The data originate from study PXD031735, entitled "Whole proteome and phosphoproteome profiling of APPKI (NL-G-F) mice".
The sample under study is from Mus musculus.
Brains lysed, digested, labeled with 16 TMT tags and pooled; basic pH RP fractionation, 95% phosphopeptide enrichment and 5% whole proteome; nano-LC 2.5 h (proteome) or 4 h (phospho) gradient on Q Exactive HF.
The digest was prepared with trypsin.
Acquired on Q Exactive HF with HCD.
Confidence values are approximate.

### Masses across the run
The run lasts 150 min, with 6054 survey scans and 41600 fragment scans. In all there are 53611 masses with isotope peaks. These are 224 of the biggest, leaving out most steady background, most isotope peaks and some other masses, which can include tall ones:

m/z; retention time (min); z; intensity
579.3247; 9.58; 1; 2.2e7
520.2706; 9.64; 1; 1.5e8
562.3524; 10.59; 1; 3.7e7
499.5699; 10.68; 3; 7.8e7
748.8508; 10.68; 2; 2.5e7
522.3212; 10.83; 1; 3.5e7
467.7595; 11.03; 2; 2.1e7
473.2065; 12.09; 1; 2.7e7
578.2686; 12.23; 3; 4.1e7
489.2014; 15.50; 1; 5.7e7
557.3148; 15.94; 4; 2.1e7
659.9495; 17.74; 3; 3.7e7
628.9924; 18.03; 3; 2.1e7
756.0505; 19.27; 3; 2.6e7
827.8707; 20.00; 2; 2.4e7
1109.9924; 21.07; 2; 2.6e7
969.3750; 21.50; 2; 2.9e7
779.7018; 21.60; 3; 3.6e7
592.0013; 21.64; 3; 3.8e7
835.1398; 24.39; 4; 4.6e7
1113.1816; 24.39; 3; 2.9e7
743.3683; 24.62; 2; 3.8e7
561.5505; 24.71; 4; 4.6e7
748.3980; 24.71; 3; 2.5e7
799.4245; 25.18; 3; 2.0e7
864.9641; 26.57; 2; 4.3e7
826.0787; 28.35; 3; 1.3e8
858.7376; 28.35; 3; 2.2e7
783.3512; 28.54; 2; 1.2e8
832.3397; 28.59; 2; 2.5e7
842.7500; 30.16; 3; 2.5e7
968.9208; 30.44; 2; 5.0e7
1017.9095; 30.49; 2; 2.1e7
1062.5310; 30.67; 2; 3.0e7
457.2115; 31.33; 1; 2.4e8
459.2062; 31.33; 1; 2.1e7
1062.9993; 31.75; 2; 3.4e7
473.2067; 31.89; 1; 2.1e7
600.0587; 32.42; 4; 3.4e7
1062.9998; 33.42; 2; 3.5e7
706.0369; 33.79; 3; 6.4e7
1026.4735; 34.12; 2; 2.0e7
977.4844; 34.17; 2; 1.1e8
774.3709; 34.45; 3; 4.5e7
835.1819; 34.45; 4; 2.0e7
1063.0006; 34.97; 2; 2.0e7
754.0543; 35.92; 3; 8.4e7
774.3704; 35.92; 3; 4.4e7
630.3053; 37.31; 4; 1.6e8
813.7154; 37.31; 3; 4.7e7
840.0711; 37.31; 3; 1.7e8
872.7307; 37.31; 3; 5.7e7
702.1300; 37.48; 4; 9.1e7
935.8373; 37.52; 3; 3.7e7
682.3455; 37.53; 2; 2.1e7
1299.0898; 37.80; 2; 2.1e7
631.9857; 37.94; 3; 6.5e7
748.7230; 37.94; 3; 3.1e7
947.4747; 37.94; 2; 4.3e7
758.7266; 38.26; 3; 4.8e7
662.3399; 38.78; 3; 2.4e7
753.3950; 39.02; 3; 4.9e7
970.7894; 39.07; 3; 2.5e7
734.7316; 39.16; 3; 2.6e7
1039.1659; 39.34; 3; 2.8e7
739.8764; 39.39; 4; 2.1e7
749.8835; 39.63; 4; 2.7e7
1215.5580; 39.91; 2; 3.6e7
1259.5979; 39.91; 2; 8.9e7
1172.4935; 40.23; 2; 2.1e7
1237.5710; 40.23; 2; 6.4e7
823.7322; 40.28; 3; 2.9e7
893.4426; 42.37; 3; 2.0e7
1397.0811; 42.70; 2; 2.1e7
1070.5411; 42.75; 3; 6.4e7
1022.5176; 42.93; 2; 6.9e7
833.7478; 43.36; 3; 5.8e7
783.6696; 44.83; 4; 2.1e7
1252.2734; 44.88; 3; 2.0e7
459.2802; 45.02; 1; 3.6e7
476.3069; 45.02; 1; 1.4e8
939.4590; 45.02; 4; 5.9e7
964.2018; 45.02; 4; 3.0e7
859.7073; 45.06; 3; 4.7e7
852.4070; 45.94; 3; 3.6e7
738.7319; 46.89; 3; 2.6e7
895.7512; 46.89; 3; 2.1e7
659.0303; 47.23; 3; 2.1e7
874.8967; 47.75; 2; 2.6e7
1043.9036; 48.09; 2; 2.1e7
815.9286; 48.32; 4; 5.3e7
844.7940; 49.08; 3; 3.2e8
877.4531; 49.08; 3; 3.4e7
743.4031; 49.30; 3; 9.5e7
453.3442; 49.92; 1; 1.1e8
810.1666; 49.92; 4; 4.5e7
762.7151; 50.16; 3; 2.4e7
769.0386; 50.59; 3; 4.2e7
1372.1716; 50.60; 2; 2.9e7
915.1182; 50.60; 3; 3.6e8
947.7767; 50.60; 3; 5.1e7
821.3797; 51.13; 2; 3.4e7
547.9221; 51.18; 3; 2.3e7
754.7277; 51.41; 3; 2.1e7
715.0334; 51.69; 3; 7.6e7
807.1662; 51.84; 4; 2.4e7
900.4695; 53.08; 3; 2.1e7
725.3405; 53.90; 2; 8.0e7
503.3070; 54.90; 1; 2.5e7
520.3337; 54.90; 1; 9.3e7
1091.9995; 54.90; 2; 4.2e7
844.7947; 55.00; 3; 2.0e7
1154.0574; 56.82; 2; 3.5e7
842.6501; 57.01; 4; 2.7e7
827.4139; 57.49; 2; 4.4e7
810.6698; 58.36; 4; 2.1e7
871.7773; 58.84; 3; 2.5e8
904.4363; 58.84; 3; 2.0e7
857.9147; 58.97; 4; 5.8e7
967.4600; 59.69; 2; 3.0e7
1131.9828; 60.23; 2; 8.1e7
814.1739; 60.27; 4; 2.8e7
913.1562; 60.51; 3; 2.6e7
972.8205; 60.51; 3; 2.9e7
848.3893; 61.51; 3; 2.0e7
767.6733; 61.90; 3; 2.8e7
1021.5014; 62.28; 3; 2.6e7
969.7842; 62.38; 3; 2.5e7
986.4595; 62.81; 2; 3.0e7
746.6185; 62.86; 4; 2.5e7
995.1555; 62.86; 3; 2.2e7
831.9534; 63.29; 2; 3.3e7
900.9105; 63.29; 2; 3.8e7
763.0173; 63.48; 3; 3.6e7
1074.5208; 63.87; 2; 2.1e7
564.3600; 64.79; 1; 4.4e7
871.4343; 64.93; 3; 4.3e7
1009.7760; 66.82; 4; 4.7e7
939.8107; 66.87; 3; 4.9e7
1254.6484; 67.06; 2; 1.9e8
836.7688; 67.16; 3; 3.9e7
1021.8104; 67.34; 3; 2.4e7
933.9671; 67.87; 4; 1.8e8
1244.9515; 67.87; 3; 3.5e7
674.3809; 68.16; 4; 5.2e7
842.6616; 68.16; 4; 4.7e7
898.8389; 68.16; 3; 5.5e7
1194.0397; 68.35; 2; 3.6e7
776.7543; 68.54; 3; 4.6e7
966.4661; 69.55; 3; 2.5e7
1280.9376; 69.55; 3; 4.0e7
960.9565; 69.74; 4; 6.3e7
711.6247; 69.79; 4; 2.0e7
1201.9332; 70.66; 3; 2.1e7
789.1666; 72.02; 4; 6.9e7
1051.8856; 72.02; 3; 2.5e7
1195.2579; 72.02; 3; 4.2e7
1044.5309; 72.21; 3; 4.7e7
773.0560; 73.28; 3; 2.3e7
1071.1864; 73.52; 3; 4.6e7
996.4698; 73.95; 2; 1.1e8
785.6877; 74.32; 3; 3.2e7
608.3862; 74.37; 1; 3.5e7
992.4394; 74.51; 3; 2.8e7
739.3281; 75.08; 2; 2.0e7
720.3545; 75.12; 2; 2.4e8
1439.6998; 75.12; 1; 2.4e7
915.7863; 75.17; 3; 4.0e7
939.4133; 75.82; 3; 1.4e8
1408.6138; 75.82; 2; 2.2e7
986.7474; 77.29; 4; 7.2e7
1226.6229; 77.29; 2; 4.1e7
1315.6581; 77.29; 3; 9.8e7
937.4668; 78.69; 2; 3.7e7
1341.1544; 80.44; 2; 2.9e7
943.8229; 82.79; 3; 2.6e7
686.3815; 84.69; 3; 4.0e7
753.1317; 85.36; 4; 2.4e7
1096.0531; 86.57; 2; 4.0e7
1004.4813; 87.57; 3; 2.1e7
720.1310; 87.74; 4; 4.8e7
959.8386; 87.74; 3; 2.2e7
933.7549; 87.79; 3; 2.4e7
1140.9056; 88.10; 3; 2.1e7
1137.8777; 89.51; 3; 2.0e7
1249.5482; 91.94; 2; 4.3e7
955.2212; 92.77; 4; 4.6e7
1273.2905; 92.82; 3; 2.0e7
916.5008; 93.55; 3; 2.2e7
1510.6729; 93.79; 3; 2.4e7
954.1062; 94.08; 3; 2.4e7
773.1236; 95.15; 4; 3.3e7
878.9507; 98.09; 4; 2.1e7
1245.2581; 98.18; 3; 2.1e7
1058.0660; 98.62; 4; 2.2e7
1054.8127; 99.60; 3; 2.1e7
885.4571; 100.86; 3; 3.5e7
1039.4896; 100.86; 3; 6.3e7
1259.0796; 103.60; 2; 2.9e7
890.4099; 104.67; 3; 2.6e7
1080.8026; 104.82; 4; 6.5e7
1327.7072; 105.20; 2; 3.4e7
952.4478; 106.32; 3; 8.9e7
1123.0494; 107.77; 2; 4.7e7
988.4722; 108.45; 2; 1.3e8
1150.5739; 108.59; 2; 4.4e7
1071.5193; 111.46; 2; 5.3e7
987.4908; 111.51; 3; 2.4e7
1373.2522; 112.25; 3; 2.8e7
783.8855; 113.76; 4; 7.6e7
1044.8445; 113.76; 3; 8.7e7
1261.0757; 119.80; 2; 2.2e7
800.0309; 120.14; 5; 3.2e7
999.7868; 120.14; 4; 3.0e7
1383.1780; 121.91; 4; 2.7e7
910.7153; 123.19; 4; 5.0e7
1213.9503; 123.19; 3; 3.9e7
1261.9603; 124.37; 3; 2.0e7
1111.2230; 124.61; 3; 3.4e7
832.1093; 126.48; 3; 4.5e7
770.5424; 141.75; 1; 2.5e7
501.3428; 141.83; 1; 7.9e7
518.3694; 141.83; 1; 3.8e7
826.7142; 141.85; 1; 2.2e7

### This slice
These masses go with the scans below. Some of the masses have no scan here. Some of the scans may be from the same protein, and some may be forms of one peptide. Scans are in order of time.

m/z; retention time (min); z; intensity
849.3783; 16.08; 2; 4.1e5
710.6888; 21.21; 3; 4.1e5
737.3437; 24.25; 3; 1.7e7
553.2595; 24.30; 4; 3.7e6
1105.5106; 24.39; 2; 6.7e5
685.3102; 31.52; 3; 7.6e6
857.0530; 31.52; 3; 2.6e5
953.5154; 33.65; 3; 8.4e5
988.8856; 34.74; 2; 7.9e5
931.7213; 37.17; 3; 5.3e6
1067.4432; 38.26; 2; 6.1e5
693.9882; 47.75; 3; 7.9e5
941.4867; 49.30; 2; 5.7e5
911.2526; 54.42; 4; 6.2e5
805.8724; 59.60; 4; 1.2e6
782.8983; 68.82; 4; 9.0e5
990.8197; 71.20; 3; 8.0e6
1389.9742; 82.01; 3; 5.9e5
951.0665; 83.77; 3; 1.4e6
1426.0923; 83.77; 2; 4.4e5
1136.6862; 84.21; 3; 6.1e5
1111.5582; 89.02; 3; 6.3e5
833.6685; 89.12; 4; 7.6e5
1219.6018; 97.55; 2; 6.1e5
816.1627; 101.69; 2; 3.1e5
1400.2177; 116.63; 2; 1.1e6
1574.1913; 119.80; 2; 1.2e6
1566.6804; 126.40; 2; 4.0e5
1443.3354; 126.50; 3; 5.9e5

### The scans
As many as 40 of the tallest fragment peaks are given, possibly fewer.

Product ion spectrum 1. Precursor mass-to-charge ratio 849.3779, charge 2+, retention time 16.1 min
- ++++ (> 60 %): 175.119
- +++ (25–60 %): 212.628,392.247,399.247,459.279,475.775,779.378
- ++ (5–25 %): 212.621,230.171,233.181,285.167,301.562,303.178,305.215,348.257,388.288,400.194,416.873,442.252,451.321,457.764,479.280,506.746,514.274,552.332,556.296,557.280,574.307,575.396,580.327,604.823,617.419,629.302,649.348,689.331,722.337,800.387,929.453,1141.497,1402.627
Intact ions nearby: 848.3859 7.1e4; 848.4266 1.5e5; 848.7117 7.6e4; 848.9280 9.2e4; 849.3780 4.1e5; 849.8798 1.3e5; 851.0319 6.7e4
Putative IDs:
1. (+304.21)-SSTS(+79.97)FDDDAGRR 0.95
Peak assignments:
mz,ion
175.119,y1
285.167,AGR internal
305.215,whole tag
392.247,b1
400.194,DAGR internal
442.252,y4-NH3
459.279,y4
479.280,b2
552.332,a3
556.296,y5-H2O
557.280,y5-NH3
574.307,y5
580.327,b3
649.348,b4-H3PO4
689.331,y6
800.387,p-H3PO4++
1141.497,b8-H3PO4

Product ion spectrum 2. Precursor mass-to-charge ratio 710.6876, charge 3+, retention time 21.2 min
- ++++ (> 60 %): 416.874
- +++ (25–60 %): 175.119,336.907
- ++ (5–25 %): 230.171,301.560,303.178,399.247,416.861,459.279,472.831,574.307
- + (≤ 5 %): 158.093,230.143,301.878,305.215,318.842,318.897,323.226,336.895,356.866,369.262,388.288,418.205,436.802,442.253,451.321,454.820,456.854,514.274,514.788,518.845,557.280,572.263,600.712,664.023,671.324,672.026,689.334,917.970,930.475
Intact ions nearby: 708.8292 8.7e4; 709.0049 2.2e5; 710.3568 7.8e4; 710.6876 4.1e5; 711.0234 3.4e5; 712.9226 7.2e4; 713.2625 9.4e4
Putative IDs:
1. (+304.21)-K(+304.21)S(+79.97)STSFDDDAGRR 0.25
2. (+304.21)-K(+304.21)SS(+79.97)TSFDDDAGRR 0.25
3. (+304.21)-K(+304.21)SSTS(+79.97)FDDDAGRR 0.25
4. (+304.21)-K(+304.21)SST(+79.97)SFDDDAGRR 0.15
Same sequence; the site is what is uncertain.
Peak assignments for the first candidate:
mz,ion
158.093,y1-NH3
175.119,y1
230.143,y4++
305.215,whole tag
369.262,b1++
442.253,y4-NH3
459.279,y4
557.280,y5-NH3
574.307,y5
671.324,y6-H2O
689.334,y6

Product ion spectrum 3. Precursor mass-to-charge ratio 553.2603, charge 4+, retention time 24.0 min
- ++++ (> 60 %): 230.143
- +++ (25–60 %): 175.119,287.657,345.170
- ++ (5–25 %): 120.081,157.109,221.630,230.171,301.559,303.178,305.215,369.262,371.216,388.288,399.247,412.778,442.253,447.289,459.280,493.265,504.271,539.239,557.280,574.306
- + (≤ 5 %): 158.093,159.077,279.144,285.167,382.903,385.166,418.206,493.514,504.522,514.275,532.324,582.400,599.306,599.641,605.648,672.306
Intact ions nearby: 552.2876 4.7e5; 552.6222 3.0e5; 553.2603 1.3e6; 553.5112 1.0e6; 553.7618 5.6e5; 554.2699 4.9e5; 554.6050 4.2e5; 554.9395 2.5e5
Putative IDs:
1. (+304.21)-K(+304.21)SS(+79.97)TS(+79.97)FDDDAGRR 0.45
2. (+304.21)-K(+304.21)SS(+79.97)T(+79.97)SFDDDAGRR 0.30
3. (+304.21)-K(+304.21)S(+79.97)STS(+79.97)FDDDAGRR 0.10
4. (+304.21)-K(+304.21)S(+79.97)ST(+79.97)SFDDDAGRR 0.05
Same sequence; the site is what is uncertain.
Peak assignments for the first candidate:
mz,ion
120.081,immonium F
157.109,y1-H2O
158.093,y1-NH3
175.119,y1
221.630,y4-NH3++
230.143,y4++
279.144,y5-NH3++
285.167,AGR internal
287.657,y5++
305.215,whole tag
345.170,y6++
369.262,b1++
371.216,y3-NH3
412.778,b2++
442.253,y4-NH3
447.289,b3-H3PO4++
459.280,y4
557.280,y5-NH3
574.306,y5
672.306,y6-NH3

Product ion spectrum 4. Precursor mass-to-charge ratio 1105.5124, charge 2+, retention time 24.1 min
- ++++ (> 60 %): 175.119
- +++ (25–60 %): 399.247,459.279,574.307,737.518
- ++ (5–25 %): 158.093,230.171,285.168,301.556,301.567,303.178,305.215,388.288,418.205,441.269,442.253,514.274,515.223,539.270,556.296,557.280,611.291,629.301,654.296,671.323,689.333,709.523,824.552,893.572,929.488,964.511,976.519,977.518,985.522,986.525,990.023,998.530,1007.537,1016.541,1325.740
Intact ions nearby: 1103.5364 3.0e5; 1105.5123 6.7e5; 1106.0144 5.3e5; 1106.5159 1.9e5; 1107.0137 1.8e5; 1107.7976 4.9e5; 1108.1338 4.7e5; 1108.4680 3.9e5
Against scan 1, this peptide measures about 512.27 Da heavier. Recurring here: that scan's y1, y4, y5 and y6.
Putative IDs:
1. (+304.21)-K(+304.21)SS(+79.97)TS(+79.97)FDDDAGRR 0.50
2. (+304.21)-K(+304.21)SS(+79.97)T(+79.97)SFDDDAGRR 0.25
3. (+304.21)-K(+304.21)SST(+79.97)S(+79.97)FDDDAGRR 0.20
Same sequence; the site is what is uncertain.
Peak assignments for the first candidate:
mz,ion
158.093,y1-NH3
175.119,y1
285.168,AGR internal
305.215,whole tag
441.269,y4-H2O
442.253,y4-NH3
459.279,y4
556.296,y5-H2O
557.280,y5-NH3
574.307,y5
671.323,y6-H2O
689.333,y6
709.523,a1
737.518,b1
824.552,b2
893.572,b3-H3PO4

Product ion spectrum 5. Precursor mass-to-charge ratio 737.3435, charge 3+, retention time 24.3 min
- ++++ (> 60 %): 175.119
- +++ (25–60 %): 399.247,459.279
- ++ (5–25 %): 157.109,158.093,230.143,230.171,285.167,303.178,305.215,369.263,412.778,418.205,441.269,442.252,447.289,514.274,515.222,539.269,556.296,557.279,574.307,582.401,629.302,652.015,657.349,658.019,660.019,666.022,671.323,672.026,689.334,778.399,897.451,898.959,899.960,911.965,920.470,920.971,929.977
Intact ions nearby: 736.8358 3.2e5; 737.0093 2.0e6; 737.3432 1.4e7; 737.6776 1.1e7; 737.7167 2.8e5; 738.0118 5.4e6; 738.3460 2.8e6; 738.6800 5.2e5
Relative to scan 1, this peptide measures about 512.27 Da heavier. Recurring here: that scan's y1, y4, y5 and y6.
Putative IDs:
1. (+304.21)-K(+304.21)SS(+79.97)TS(+79.97)FDDDAGRR 0.50
2. (+304.21)-K(+304.21)SS(+79.97)T(+79.97)SFDDDAGRR 0.30
3. (+304.21)-K(+304.21)S(+79.97)STS(+79.97)FDDDAGRR 0.05
Same sequence; the site is what is uncertain.
Peak assignments for the first candidate:
mz,ion
157.109,y1-H2O
158.093,y1-NH3
175.119,y1
230.143,y4++
285.167,AGR internal
305.215,whole tag
369.263,b1++
412.778,b2++
441.269,y4-H2O
442.252,y4-NH3
447.289,b3-H3PO4++
459.279,y4
556.296,y5-H2O
557.279,y5-NH3
574.307,y5
671.323,y6-H2O
689.334,y6

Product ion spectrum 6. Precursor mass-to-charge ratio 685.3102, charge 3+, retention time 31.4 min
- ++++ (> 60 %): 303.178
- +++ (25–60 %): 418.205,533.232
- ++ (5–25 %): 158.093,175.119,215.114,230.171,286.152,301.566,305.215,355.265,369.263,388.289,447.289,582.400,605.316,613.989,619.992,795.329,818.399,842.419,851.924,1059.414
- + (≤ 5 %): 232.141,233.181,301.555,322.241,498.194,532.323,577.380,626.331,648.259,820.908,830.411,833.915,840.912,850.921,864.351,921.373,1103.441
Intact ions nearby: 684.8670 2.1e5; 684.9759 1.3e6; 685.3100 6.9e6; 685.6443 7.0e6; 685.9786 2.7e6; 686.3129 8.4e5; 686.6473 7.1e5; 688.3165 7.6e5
Putative IDs:
1. (+304.21)-K(+304.21)SS(+79.97)TS(+79.97)FDDDAGR 0.55
2. (+304.21)-K(+304.21)S(+79.97)STS(+79.97)FDDDAGR 0.30
3. (+304.21)-K(+304.21)SS(+79.97)T(+79.97)SFDDDAGR 0.05
Same sequence; the site is what is uncertain.
Peak assignments for the first candidate:
mz,ion
158.093,y1-NH3
175.119,y1
215.114,y2-NH3
232.141,y2
286.152,y3-NH3
303.178,y3
305.215,whole tag
369.263,b1++
418.205,y4
447.289,b3-H3PO4++
533.232,y5
648.259,y6
795.329,y7
864.351,y8-H3PO4

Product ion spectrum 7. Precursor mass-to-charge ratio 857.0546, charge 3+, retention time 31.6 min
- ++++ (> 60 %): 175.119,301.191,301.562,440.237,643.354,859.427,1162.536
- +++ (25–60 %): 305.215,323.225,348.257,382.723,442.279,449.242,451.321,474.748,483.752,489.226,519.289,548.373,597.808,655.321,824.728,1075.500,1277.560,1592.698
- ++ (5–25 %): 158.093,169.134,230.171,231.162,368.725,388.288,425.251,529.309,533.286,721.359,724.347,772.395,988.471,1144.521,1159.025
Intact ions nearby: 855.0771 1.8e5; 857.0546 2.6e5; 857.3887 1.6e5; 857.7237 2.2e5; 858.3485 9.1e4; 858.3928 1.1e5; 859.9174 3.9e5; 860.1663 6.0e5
Putative IDs:
1. (+304.21)-RAS(+79.97)YDSVEDSSESENSPVAR 0.99
Peak assignments:
mz,ion
158.093,y1-NH3
175.119,y1
231.162,b1++
301.191,b3-H3PO4++
305.215,whole tag
382.723,b4-H3PO4++
425.251,y4-NH3
440.237,b5-H3PO4++
442.279,y4
483.752,b6-H3PO4++
489.226,b5++
529.309,y5
533.286,b7-H3PO4++
597.808,b8-H3PO4++
643.354,y6
655.321,b9-H3PO4++
772.395,y7
859.427,y8
988.471,y9
1075.500,y10
1144.521,y11-H2O
1162.536,y11
1277.560,y12
1592.698,y15

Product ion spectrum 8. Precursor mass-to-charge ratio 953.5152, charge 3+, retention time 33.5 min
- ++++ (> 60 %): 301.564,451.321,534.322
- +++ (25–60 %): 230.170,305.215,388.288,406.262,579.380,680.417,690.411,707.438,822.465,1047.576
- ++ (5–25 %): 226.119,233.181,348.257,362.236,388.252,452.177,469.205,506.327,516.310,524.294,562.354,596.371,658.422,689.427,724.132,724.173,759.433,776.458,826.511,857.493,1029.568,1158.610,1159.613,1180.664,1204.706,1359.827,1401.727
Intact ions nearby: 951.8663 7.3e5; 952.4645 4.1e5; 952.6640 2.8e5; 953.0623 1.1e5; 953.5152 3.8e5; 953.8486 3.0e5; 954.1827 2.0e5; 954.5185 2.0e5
Putative IDs:
1. (+304.21)-TQPQK(+304.21)VS(+79.97)PEQPQDQQK(+304.21) 0.99
Peak assignments:
mz,ion
226.119,QP internal
305.215,whole tag
406.262,b1
451.321,y1
469.205,QPQD internal
506.327,a2
516.310,b2-H2O
524.294,y6++
534.322,b2
562.354,y2-NH3
579.380,y2
596.371,b5++
658.422,PQK(+304.21) internal
680.417,b7-H3PO4++
689.427,y3-H2O
690.411,y3-NH3
707.438,y3
759.433,b4
822.465,y4
857.493,b10-H3PO4++
1029.568,y6-H2O
1047.576,y6
1158.610,y7-NH3
1159.613,y7-NH3 iso1
1359.827,b7-H3PO4
1401.727,y9

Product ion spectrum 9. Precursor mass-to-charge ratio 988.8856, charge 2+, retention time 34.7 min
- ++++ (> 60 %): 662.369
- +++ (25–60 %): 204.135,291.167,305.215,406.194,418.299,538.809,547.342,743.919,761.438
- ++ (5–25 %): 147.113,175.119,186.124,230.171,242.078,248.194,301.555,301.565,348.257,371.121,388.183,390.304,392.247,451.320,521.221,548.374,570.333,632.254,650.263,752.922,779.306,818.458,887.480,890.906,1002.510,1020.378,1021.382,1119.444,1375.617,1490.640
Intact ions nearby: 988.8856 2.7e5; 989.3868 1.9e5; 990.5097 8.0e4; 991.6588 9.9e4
Putative IDs: unidentified

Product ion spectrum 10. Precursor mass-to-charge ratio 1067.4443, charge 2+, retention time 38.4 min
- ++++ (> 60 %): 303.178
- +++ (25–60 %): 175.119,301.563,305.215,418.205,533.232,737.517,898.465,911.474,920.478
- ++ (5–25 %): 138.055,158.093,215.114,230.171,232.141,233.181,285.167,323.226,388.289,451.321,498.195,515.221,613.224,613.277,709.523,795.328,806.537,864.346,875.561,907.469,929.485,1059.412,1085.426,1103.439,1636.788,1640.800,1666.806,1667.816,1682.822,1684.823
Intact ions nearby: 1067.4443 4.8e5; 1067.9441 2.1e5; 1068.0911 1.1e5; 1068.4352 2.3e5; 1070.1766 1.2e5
Putative IDs:
1. (+304.21)-K(+304.21)S(+79.97)ST(+79.97)S(+79.97)FDDDAGR 0.50
2. (+304.21)-K(+304.21)S(+79.97)S(+79.97)TS(+79.97)FDDDAGR 0.30
3. (+304.21)-K(+304.21)SS(+79.97)T(+79.97)S(+79.97)FDDDAGR 0.15
Same sequence; the site is what is uncertain.
Peak assignments for the first candidate:
mz,ion
158.093,y1-NH3
175.119,y1
215.114,y2-NH3
232.141,y2
285.167,y3-H2O
303.178,y3
305.215,whole tag
418.205,y4
515.221,y5-H2O
533.232,y5
709.523,a1
737.517,b1
795.328,y7
806.537,b2-H3PO4
864.346,y8-H3PO4

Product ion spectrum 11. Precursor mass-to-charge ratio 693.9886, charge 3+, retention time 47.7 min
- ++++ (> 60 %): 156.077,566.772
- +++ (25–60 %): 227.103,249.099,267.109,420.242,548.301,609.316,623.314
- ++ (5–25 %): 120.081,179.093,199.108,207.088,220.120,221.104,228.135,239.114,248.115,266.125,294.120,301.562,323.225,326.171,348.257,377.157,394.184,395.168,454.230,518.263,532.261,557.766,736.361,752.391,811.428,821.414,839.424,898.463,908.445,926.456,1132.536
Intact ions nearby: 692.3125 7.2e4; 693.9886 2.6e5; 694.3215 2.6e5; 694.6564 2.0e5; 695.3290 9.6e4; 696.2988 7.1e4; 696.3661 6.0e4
Putative IDs:
1. (+304.21)-DQFGSSHS(+79.97)LPEVQQH 0.99
Peak assignments:
mz,ion
120.081,immonium F
156.077,y1
199.108,PE-CO internal
227.103,PE internal
228.135,VQ internal
266.125,y2-H2O
267.109,y2-NH3
326.171,PEV internal
394.184,y3-H2O
395.168,y3-NH3
420.242,b1
454.230,PEVQ internal
532.261,b7++
548.301,b2
566.772,b8-H3PO4++
623.314,b9-H3PO4++
736.361,b11-H3PO4++
752.391,b4
811.428,a5
821.414,b5-H2O
839.424,b5
898.463,a6
908.445,b6-H2O
926.456,b6
1132.536,b8-H3PO4

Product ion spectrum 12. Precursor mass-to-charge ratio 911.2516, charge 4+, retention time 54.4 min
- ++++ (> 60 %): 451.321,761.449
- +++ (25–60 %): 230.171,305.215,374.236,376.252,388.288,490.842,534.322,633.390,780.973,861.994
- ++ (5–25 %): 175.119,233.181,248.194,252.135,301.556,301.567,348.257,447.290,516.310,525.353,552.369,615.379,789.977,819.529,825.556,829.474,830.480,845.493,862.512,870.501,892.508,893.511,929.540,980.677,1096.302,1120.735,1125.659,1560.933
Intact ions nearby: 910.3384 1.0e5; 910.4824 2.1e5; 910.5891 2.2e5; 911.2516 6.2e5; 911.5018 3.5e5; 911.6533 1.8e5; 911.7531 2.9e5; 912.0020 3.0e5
Putative IDs:
1. (+304.21)-AASVQPATASK(+304.21)S(+79.97)PVPSQQAS(+79.97)PK(+304.21)K(+304.21) 0.75
2. (+304.21)-AASVQPATAS(+79.97)K(+304.21)SPVPSQQAS(+79.97)PK(+304.21)K(+304.21) 0.15
3. (+304.21)-AASVQPAT(+79.97)ASK(+304.21)SPVPSQQAS(+79.97)PK(+304.21)K(+304.21) 0.05
Same sequence; the site is what is uncertain.
Peak assignments for the first candidate:
mz,ion
305.215,whole tag
348.257,a1
376.252,b1
447.290,b2
451.321,y1
490.842,y3++
516.310,b3-H2O
525.353,y4-H3PO4++
534.322,b3
615.379,b4-H2O
633.390,b4
761.449,b5
780.973,y9-H3PO4++
845.493,b12-H3PO4++
929.540,b7
980.677,y3
1120.735,y5-H3PO4
1560.933,y9-H3PO4

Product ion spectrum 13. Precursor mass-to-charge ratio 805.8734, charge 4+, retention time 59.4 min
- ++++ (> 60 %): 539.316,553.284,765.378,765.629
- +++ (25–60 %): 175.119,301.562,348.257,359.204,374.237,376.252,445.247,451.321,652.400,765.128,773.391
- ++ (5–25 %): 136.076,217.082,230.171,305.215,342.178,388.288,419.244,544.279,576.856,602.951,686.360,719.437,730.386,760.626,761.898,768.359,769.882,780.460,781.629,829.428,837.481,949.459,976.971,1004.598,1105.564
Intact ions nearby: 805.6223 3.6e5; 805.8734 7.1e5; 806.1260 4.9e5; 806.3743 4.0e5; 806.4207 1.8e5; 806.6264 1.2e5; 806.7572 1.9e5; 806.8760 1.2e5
Putative IDs:
1. (+304.21)-AYLQGVAEDRDYM(+15.99)S(+79.97)DSEVSSTRPSR selected as M+1 0.45
2. (+304.21)-AYLQGVAEDRDY(+79.97)M(+15.99)SDSEVSSTRPSR selected as M+1 0.40
Same sequence; the site is what is uncertain.
Peak assignments for the first candidate:
mz,ion
136.076,immonium Y
175.119,y1
217.082,SE internal
305.215,whole tag
342.178,y3-NH3
348.257,a1
359.204,y3
376.252,b1
445.247,y8++
539.316,b2
544.279,y10-H2O++
553.284,y10++
652.400,b3
686.360,y6-NH3
761.898,b11++
773.391,y7-NH3
780.460,b4
837.481,b5
1105.564,y10

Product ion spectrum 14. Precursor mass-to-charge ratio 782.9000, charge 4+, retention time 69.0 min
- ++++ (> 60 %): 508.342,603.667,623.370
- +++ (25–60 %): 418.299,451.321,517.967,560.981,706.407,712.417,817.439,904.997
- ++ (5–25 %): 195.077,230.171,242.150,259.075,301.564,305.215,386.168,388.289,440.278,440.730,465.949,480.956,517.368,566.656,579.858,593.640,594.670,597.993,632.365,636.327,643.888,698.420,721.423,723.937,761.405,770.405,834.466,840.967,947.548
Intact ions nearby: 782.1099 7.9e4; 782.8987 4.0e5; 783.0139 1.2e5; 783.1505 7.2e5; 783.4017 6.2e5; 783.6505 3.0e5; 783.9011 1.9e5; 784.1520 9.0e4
Putative IDs:
1. (+304.21)-LVHS(+79.97)RPLS(+79.97)QHQEQILQM(+15.99)N(+0.98)GK(+304.21) 0.90
Peak assignments:
mz,ion
305.215,whole tag
386.168,QEQ internal
418.299,b1
440.278,b5-H3PO4++
451.321,y1
508.342,y2
517.368,b2
623.370,y3
706.407,y4-CH4SO
761.405,b10-H3PO4++
770.405,y4
834.466,y5-CH4SO
947.548,y6-CH4SO

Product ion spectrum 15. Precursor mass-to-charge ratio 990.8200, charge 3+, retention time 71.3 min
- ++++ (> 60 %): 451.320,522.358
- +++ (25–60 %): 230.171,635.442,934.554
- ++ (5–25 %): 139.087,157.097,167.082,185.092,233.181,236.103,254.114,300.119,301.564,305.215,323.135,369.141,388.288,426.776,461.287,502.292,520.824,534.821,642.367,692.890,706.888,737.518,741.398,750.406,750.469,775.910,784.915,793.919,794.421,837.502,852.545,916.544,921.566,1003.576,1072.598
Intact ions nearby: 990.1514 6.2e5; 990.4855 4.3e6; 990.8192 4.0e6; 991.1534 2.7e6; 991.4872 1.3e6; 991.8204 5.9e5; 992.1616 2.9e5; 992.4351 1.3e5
Putative IDs:
1. (+304.21)-K(+304.21)DS(+79.97)FSQESSPSS(+79.97)PSDLAK(+304.21) selected as M+1 0.98
Peak assignments:
mz,ion
157.097,SP-CO internal
167.082,SP-H2O internal
185.092,SP internal
300.119,PSD internal
305.215,whole tag
426.776,b2++
451.320,y1
461.287,b3-H3PO4++
502.292,y7-H3PO4++
522.358,y2
534.821,b4-H3PO4++
635.442,y3
642.367,b6-H3PO4++
706.888,b7-H3PO4++
737.518,b1
750.406,b8-H3PO4++
750.469,y4
793.919,b9-H3PO4++
794.421,b9-H3PO4++ iso1
837.502,y5
852.545,b2
916.544,y6-H2O
921.566,b3-H3PO4
934.554,y6
1003.576,y7-H3PO4

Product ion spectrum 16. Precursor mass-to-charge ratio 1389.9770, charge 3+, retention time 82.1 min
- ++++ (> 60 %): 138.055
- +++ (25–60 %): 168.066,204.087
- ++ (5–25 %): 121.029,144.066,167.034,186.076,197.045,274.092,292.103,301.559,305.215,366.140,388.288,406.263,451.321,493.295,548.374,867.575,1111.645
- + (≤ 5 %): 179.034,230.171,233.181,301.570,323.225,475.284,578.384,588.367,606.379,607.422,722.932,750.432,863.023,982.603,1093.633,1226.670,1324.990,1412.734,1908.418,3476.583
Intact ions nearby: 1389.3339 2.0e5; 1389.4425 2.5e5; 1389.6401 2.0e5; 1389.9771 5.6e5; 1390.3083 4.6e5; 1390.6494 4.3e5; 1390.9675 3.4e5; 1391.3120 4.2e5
Putative IDs:
1. (+304.21)-TSIGSS(+79.97)SSEEYK(+304.21)QEDSQGS(+79.97)GEDEDFIRK(+304.21) 0.10
2. (+304.21)-TSIGSS(+79.97)SSEEYK(+304.21)QEDS(+79.97)QGSGEDEDFIRK(+304.21) 0.10
3. (+304.21)-TSIGSS(+79.97)S(+79.97)SEEYK(+304.21)QEDSQGSGEDEDFIRK(+304.21) 0.10
4. (+304.21)-TSIGSS(+79.97)SS(+79.97)EEYK(+304.21)QEDSQGSGEDEDFIRK(+304.21) 0.10
Same sequence; the site is what is uncertain.
Peak assignments for the first candidate:
mz,ion
305.215,whole tag
406.263,b1
451.321,y1
475.284,b2-H2O
493.295,b2
578.384,a3
588.367,b3-H2O
606.379,b3
607.422,y2
750.432,b5
867.575,y4
982.603,y5
1093.633,y6-H2O
1111.645,y6
1226.670,y7
1412.734,y9

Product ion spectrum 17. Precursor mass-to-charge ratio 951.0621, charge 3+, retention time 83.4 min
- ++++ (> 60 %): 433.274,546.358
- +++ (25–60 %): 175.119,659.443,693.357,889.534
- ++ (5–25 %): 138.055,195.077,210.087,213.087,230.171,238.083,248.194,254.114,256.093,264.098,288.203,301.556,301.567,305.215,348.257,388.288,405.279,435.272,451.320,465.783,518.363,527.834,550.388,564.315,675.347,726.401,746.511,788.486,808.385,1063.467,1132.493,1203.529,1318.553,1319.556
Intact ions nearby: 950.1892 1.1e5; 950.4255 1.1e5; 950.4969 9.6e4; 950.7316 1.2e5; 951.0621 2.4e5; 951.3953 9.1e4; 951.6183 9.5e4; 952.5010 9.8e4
Putative IDs:
1. (+304.21)-QIIEM(+15.99)S(+79.97)ADEDASGS(+79.97)EDEEFIR 0.45
2. (+304.21)-QIIEM(+15.99)SADEDAS(+79.97)GS(+79.97)EDEEFIR 0.45
3. (+304.21)-QIIEM(+15.99)S(+79.97)ADEDAS(+79.97)GSEDEEFIR 0.10
Same sequence; the site is what is uncertain.
Peak assignments for the first candidate:
mz,ion
175.119,y1
288.203,y2
305.215,whole tag
405.279,a1
433.274,b1
435.272,y3
518.363,a2
546.358,b2
564.315,y4
659.443,b3
675.347,y5-H2O
693.357,y5
788.486,b4
808.385,y6
1063.467,y9-H3PO4

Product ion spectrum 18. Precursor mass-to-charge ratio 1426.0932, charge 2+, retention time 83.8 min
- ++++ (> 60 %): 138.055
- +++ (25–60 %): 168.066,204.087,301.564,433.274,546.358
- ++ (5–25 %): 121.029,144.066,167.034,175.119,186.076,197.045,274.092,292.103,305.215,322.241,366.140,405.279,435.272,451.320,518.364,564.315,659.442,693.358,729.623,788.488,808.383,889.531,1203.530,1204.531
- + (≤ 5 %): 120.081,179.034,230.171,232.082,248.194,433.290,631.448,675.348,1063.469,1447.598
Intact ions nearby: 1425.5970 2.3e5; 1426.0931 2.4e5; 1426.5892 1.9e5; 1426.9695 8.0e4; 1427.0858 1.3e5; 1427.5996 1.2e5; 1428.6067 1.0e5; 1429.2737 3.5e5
Putative IDs:
1. (+304.21)-QIIEM(+15.99)S(+79.97)ADEDASGS(+79.97)EDEEFIR 0.50
2. (+304.21)-QIIEM(+15.99)SADEDAS(+79.97)GS(+79.97)EDEEFIR 0.40
3. (+304.21)-QIIEM(+15.99)S(+79.97)ADEDAS(+79.97)GSEDEEFIR 0.05
Same sequence; the site is what is uncertain.
Peak assignments for the first candidate:
mz,ion
120.081,immonium F
175.119,y1
305.215,whole tag
405.279,a1
433.274,b1
435.272,y3
518.364,a2
546.358,b2
564.315,y4
631.448,a3
659.442,b3
675.348,y5-H2O
693.358,y5
788.488,b4
808.383,y6
1063.469,y9-H3PO4

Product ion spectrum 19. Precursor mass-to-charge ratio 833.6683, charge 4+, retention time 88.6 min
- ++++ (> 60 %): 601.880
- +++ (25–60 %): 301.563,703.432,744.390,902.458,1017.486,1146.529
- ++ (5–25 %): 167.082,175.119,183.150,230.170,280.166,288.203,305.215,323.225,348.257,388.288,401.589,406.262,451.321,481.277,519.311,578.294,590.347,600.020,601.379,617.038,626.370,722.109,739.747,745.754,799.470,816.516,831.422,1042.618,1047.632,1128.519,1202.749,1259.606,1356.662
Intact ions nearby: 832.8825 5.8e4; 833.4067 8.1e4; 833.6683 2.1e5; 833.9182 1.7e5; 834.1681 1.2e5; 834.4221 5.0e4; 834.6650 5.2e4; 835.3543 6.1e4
Putative IDs:
1. (+304.21)-ERPK(+304.21)T(+79.97)PPSNLS(+79.97)PIEDASPTEELR 0.95
Peak assignments:
mz,ion
175.119,y1
288.203,y2
305.215,whole tag
406.262,a1
601.880,b5-H3PO4++
744.390,y6
799.470,b9-H3PO4++
831.422,y7
902.458,y8
1017.486,y9
1128.519,y10-H2O
1146.529,y10
1202.749,b5-H3PO4
1259.606,y11
1356.662,y12

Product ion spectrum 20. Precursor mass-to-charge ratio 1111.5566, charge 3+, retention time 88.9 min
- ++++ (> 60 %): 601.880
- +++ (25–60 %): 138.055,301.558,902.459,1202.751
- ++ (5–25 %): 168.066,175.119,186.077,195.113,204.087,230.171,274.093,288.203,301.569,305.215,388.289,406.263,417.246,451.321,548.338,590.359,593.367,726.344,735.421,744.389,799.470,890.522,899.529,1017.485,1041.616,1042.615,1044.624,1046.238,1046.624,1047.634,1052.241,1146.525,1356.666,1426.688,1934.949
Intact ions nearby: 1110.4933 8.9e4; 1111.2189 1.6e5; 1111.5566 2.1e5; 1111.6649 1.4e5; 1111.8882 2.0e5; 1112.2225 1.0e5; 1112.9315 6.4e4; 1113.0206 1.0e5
Putative IDs:
1. (+304.21)-ERPK(+304.21)T(+79.97)PPSNLS(+79.97)PIEDASPTEELR selected as M+1 0.95
Peak assignments:
mz,ion
175.119,y1
195.113,PP internal
288.203,y2
305.215,whole tag
406.263,a1
417.246,y3
590.359,b2
601.880,b5-H3PO4++
744.389,y6
799.470,b9-H3PO4++
902.459,y8
1017.485,y9
1146.525,y10
1202.751,b5-H3PO4
1356.666,y12

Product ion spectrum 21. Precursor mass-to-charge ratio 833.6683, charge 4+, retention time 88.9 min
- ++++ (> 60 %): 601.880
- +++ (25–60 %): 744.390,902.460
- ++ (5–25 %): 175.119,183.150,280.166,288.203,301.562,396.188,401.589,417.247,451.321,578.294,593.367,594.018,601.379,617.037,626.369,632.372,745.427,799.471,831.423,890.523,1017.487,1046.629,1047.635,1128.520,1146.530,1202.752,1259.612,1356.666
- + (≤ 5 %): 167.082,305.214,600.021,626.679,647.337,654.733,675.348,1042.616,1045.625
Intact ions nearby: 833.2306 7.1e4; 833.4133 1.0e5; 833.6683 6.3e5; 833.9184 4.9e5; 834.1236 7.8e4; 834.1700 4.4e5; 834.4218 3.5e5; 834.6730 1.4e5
The same precursor as scan 19 and at about the same time. Recurring here: scan 19's y2, y6, y7, y8, y9, y10, y11 and y12.
Putative IDs:
1. (+304.21)-ERPK(+304.21)T(+79.97)PPSNLS(+79.97)PIEDASPTEELR 0.95
Peak assignments:
mz,ion
175.119,y1
288.203,y2
305.214,whole tag
396.188,PPSN internal
417.247,y3
601.880,b5-H3PO4++
647.337,y5
744.390,y6
799.471,b9-H3PO4++
831.423,y7
902.460,y8
1017.487,y9
1128.520,y10-H2O
1146.530,y10
1202.752,b5-H3PO4
1259.612,y11
1356.666,y12

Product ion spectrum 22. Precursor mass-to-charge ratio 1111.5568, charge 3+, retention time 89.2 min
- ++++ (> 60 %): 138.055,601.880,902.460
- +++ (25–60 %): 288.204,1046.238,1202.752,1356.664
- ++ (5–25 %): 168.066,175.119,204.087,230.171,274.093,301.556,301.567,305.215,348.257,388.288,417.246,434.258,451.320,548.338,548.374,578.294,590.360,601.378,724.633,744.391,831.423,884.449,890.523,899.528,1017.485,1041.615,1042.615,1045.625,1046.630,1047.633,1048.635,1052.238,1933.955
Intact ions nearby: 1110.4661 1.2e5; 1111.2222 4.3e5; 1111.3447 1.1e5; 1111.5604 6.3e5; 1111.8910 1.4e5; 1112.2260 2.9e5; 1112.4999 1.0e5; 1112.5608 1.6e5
Putative IDs:
1. (+304.21)-ERPK(+304.21)T(+79.97)PPSNLS(+79.97)PIEDASPTEELR selected as M+1 0.80
2. (+304.21)-ERPK(+304.21)T(+79.97)PPS(+79.97)NLSPIEDASPTEELR selected as M+1 0.15
Same sequence; the site is what is uncertain.
Peak assignments for the first candidate:
mz,ion
175.119,y1
288.204,y2
305.215,whole tag
417.246,y3
434.258,b1
590.360,b2
601.880,b5-H3PO4++
744.391,y6
831.423,y7
884.449,y8-H2O
902.460,y8
1017.485,y9
1202.752,b5-H3PO4
1356.664,y12
1933.955,y18-H3PO4

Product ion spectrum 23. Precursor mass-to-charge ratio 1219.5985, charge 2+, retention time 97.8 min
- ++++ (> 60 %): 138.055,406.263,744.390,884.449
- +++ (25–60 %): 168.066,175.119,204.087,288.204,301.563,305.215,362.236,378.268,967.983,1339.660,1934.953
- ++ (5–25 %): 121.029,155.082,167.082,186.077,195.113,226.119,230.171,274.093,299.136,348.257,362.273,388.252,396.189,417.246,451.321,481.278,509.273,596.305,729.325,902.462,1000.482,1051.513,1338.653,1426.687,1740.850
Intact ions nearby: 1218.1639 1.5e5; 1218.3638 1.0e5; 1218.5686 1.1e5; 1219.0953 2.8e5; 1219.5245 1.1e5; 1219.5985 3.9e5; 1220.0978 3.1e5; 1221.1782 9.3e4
Putative IDs:
1. (+304.21)-TPPSNLSPIEDAS(+79.97)PTEELR selected as M+1 0.55
2. (+304.21)-TPPS(+79.97)NLSPIEDASPTEELR selected as M+1 0.20
3. (+304.21)-TPPSNLS(+79.97)PIEDASPTEELR selected as M+1 0.10
Same sequence; the site is what is uncertain.
Peak assignments for the first candidate:
mz,ion
175.119,y1
288.204,y2
299.136,PSN internal
305.215,whole tag
378.268,a1
396.189,PPSN internal
406.263,b1
417.246,y3
509.273,PPSNL internal
596.305,PPSNLS internal
744.390,y6
884.449,y8-H3PO4
1338.653,y12-H3PO4
1339.660,y12-H3PO4 iso1

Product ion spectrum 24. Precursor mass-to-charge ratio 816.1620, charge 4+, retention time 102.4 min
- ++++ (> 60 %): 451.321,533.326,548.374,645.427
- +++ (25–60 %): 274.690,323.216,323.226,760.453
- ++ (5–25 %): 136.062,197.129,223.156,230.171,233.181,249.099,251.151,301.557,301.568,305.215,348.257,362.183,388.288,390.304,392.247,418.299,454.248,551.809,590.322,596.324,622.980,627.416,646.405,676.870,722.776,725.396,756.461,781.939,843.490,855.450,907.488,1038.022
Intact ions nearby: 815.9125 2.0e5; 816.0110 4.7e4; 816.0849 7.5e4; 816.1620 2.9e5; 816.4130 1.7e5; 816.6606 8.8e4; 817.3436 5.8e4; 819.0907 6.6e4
Putative IDs:
1. (+304.21)-LDLNM(+15.99)LS(+79.97)DSENPQHLELHEPPK(+304.21) selected as M+1 0.50
2. (+304.21)-LDLNM(+15.99)LSDS(+79.97)ENPQHLELHEPPK(+304.21) selected as M+1 0.35
Same sequence; the site is what is uncertain.
Peak assignments for the first candidate:
mz,ion
223.156,HL-CO internal
251.151,HL internal
274.690,y2++
305.215,whole tag
323.216,y3++
390.304,a1
418.299,b1
451.321,y1
533.326,b2
548.374,y2
627.416,y3-H2O
645.427,y3
646.405,b3
756.461,y4-H2O
760.453,b4
843.490,b5-CH4SO
907.488,b5

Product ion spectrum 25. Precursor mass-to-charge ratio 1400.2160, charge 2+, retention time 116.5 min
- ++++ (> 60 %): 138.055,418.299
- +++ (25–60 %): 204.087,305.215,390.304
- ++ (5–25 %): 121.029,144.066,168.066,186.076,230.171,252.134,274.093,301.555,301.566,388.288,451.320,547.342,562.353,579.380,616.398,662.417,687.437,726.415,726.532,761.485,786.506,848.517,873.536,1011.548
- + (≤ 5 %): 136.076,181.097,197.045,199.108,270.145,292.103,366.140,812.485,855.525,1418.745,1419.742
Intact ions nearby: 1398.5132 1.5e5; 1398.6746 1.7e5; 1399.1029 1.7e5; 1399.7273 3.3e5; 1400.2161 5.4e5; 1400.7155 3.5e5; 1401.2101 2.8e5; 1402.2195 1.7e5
Putative IDs:
1. (+304.21)-LPTAVSLYS(+79.97)PTDEQSVM(+15.99)QK(+304.21) selected as M+1 0.50
2. (+304.21)-LPTAVSLYSPTDEQS(+79.97)VM(+15.99)QK(+304.21) selected as M+1 0.20
3. (+304.21)-LPTAVSLY(+79.97)SPTDEQSVM(+15.99)QK(+304.21) selected as M+1 0.05
4. (+304.21)-LPTAVSLYSPT(+79.97)DEQSVM(+15.99)QK(+304.21) selected as M+1 0.05
Same sequence; the site is what is uncertain.
Peak assignments for the first candidate:
mz,ion
136.076,immonium Y
181.097,PT-H2O internal
199.108,PT internal
252.134,PTA-H2O internal
270.145,PTA internal
305.215,whole tag
390.304,a1
418.299,b1
451.320,y1
562.353,y2-NH3
579.380,y2
616.398,b3
662.417,y3-CH4SO
687.437,b4
726.415,y3
761.485,y4-CH4SO
786.506,b5
848.517,y5-CH4SO
855.525,b6-H2O
873.536,b6
1418.745,y10-CH4SO
1419.742,y10-CH4SO iso1

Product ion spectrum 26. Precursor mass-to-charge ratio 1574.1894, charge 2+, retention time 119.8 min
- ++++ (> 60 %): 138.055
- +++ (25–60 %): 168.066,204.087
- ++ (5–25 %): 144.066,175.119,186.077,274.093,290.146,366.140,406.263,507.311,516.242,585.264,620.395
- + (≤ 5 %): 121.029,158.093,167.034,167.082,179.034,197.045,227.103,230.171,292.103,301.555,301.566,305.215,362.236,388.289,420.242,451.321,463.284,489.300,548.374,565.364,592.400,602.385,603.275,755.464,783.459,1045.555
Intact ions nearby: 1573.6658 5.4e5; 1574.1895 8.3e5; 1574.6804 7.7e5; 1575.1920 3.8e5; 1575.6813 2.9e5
Putative IDs:
1. (+304.21)-TTLYFDEEPELEM(+15.99)ESLTDS(+79.97)PEDR selected as M+1 0.60
2. (+304.21)-TTLYFDEEPELEM(+15.99)ES(+79.97)LTDSPEDR selected as M+1 0.20
3. (+304.21)-TTLYFDEEPELEM(+15.99)ESLT(+79.97)DSPEDR selected as M+1 0.10
Same sequence; the site is what is uncertain.
Peak assignments for the first candidate:
mz,ion
158.093,y1-NH3
175.119,y1
290.146,y2
305.215,whole tag
406.263,b1
489.300,b2-H2O
507.311,b2
516.242,y4
585.264,y5-H3PO4
592.400,a3
602.385,b3-H2O
620.395,b3
755.464,a4
783.459,b4
1045.555,b6

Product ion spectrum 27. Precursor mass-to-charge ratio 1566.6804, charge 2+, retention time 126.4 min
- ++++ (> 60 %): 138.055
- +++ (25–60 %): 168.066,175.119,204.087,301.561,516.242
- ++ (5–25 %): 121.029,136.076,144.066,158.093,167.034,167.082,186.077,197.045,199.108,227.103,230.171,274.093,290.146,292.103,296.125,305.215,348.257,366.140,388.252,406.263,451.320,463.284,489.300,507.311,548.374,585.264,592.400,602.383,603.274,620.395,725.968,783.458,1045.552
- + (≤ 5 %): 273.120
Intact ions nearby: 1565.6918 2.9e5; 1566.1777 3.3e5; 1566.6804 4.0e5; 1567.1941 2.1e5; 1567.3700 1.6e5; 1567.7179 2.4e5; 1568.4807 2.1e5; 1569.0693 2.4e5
Putative IDs:
1. (+304.21)-TTLYFDEEPELEMESLTDS(+79.97)PEDR selected as M+2 0.70
2. (+304.21)-TTLYFDEEPELEMES(+79.97)LTDSPEDR selected as M+2 0.10
3. (+304.21)-TTLYFDEEPELEMESLT(+79.97)DSPEDR selected as M+2 0.05
Same sequence; the site is what is uncertain.
Peak assignments for the first candidate:
mz,ion
136.076,immonium Y
158.093,y1-NH3
175.119,y1
273.120,y2-NH3
290.146,y2
305.215,whole tag
406.263,b1
489.300,b2-H2O
507.311,b2
516.242,y4
585.264,y5-H3PO4
592.400,a3
602.383,b3-H2O
620.395,b3
783.458,b4
1045.552,b6

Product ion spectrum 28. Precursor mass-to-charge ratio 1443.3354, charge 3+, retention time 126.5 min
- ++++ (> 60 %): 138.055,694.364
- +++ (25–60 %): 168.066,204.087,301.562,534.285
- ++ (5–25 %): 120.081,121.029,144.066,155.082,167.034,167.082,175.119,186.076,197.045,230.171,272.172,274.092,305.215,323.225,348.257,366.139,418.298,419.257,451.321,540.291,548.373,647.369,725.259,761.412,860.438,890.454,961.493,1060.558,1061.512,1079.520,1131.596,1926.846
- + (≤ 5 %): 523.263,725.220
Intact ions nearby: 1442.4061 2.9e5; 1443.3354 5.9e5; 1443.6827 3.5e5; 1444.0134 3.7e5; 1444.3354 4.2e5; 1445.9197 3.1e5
Putative IDs:
1. (+304.21)-NDINEAVALLTNERPGLDYGGYEPM(+15.99)DSGGPS(+79.97)PGPGGGPR selected as M+1 0.85
Peak assignments:
mz,ion
175.119,y1
272.172,y2
305.215,whole tag
419.257,b1
523.263,y6-NH3
534.285,b2
540.291,y6
647.369,b3
694.364,y8
761.412,b4
860.438,y10-H3PO4
890.454,b5
961.493,b6
1060.558,b7
1061.512,y13-H3PO4
1131.596,b8

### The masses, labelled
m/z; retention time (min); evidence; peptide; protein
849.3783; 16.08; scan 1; (+304.21)-SSTS(+79.97)FDDDAGRR; Pclo
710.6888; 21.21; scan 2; (+304.21)-K(+304.21)S(+79.97)STSFDDDAGRR (site uncertain); Pclo
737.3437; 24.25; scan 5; (+304.21)-K(+304.21)SS(+79.97)TS(+79.97)FDDDAGRR (site uncertain); Pclo
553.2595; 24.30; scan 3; (+304.21)-K(+304.21)SS(+79.97)TS(+79.97)FDDDAGRR (site uncertain); Pclo
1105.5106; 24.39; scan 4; (+304.21)-K(+304.21)SS(+79.97)TS(+79.97)FDDDAGRR (site uncertain); Pclo
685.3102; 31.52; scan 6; (+304.21)-K(+304.21)SS(+79.97)TS(+79.97)FDDDAGR (site uncertain); Pclo
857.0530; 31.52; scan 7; (+304.21)-RAS(+79.97)YDSVEDSSESENSPVAR; Pclo
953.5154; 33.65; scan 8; (+304.21)-TQPQK(+304.21)VS(+79.97)PEQPQDQQK(+304.21); Pclo
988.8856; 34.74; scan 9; unknown; -
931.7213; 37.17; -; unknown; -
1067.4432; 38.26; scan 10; (+304.21)-K(+304.21)S(+79.97)ST(+79.97)S(+79.97)FDDDAGR (site uncertain); Pclo
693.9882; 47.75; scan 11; (+304.21)-DQFGSSHS(+79.97)LPEVQQH; Pclo
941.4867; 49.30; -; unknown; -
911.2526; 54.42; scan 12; (+304.21)-AASVQPATASK(+304.21)S(+79.97)PVPSQQAS(+79.97)PK(+304.21)K(+304.21) (site uncertain); Pclo
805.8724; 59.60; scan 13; (+304.21)-AYLQGVAEDRDYM(+15.99)S(+79.97)DSEVSSTRPSR selected as M+1 (site uncertain); Pclo
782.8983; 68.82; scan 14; (+304.21)-LVHS(+79.97)RPLS(+79.97)QHQEQILQM(+15.99)N(+0.98)GK(+304.21); Pclo
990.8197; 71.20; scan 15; (+304.21)-K(+304.21)DS(+79.97)FSQESSPSS(+79.97)PSDLAK(+304.21) selected as M+1; Pclo
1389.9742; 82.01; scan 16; (+304.21)-TSIGSS(+79.97)SSEEYK(+304.21)QEDSQGS(+79.97)GEDEDFIRK(+304.21) (only a guess); Pclo, if the peptide is right
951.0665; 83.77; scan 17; (+304.21)-QIIEM(+15.99)S(+79.97)ADEDASGS(+79.97)EDEEFIR (site uncertain); Pclo
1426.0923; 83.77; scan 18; (+304.21)-QIIEM(+15.99)S(+79.97)ADEDASGS(+79.97)EDEEFIR (site uncertain); Pclo
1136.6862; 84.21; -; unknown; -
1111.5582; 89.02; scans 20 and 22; (+304.21)-ERPK(+304.21)T(+79.97)PPSNLS(+79.97)PIEDASPTEELR selected as M+1; Pclo
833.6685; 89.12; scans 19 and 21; (+304.21)-ERPK(+304.21)T(+79.97)PPSNLS(+79.97)PIEDASPTEELR; Pclo
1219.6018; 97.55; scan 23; (+304.21)-TPPSNLSPIEDAS(+79.97)PTEELR selected as M+1 (site uncertain); Pclo (or a close relative)
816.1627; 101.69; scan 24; (+304.21)-LDLNM(+15.99)LS(+79.97)DSENPQHLELHEPPK(+304.21) selected as M+1 (site uncertain); Pclo
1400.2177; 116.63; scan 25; (+304.21)-LPTAVSLYS(+79.97)PTDEQSVM(+15.99)QK(+304.21) selected as M+1 (site uncertain); Pclo
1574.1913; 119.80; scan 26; (+304.21)-TTLYFDEEPELEM(+15.99)ESLTDS(+79.97)PEDR selected as M+1 (site uncertain); Pclo
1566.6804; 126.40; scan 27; (+304.21)-TTLYFDEEPELEMESLTDS(+79.97)PEDR selected as M+2 (site uncertain); Pclo
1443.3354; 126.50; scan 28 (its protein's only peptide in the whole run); (+304.21)-NDINEAVALLTNERPGLDYGGYEPM(+15.99)DSGGPS(+79.97)PGPGGGPR selected as M+1; Usp24 (rests on one peptide)

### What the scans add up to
- Scans 1, 2, 3, 4, 5, 6, 7, 8, 10, 11, 12, 13, 14, 15, 17, 18, 19, 20, 21, 22, 23, 24, 25, 26 and 27: 16 peptides of Protein piccolo (Pclo, Q9QYX7). These scans cover residues 606-628, 1330-1347, 1372-1387, 1442-1461, 1494-1514, 1549-1561, 1624-1646, 1756-1778, 1821-1839, 3750-3774, 4318-4332, 4395-4414 and 4516-4537 of its 5068 residues. 1 of the peptides could also come from a close relative. Scan 16 may belong here too.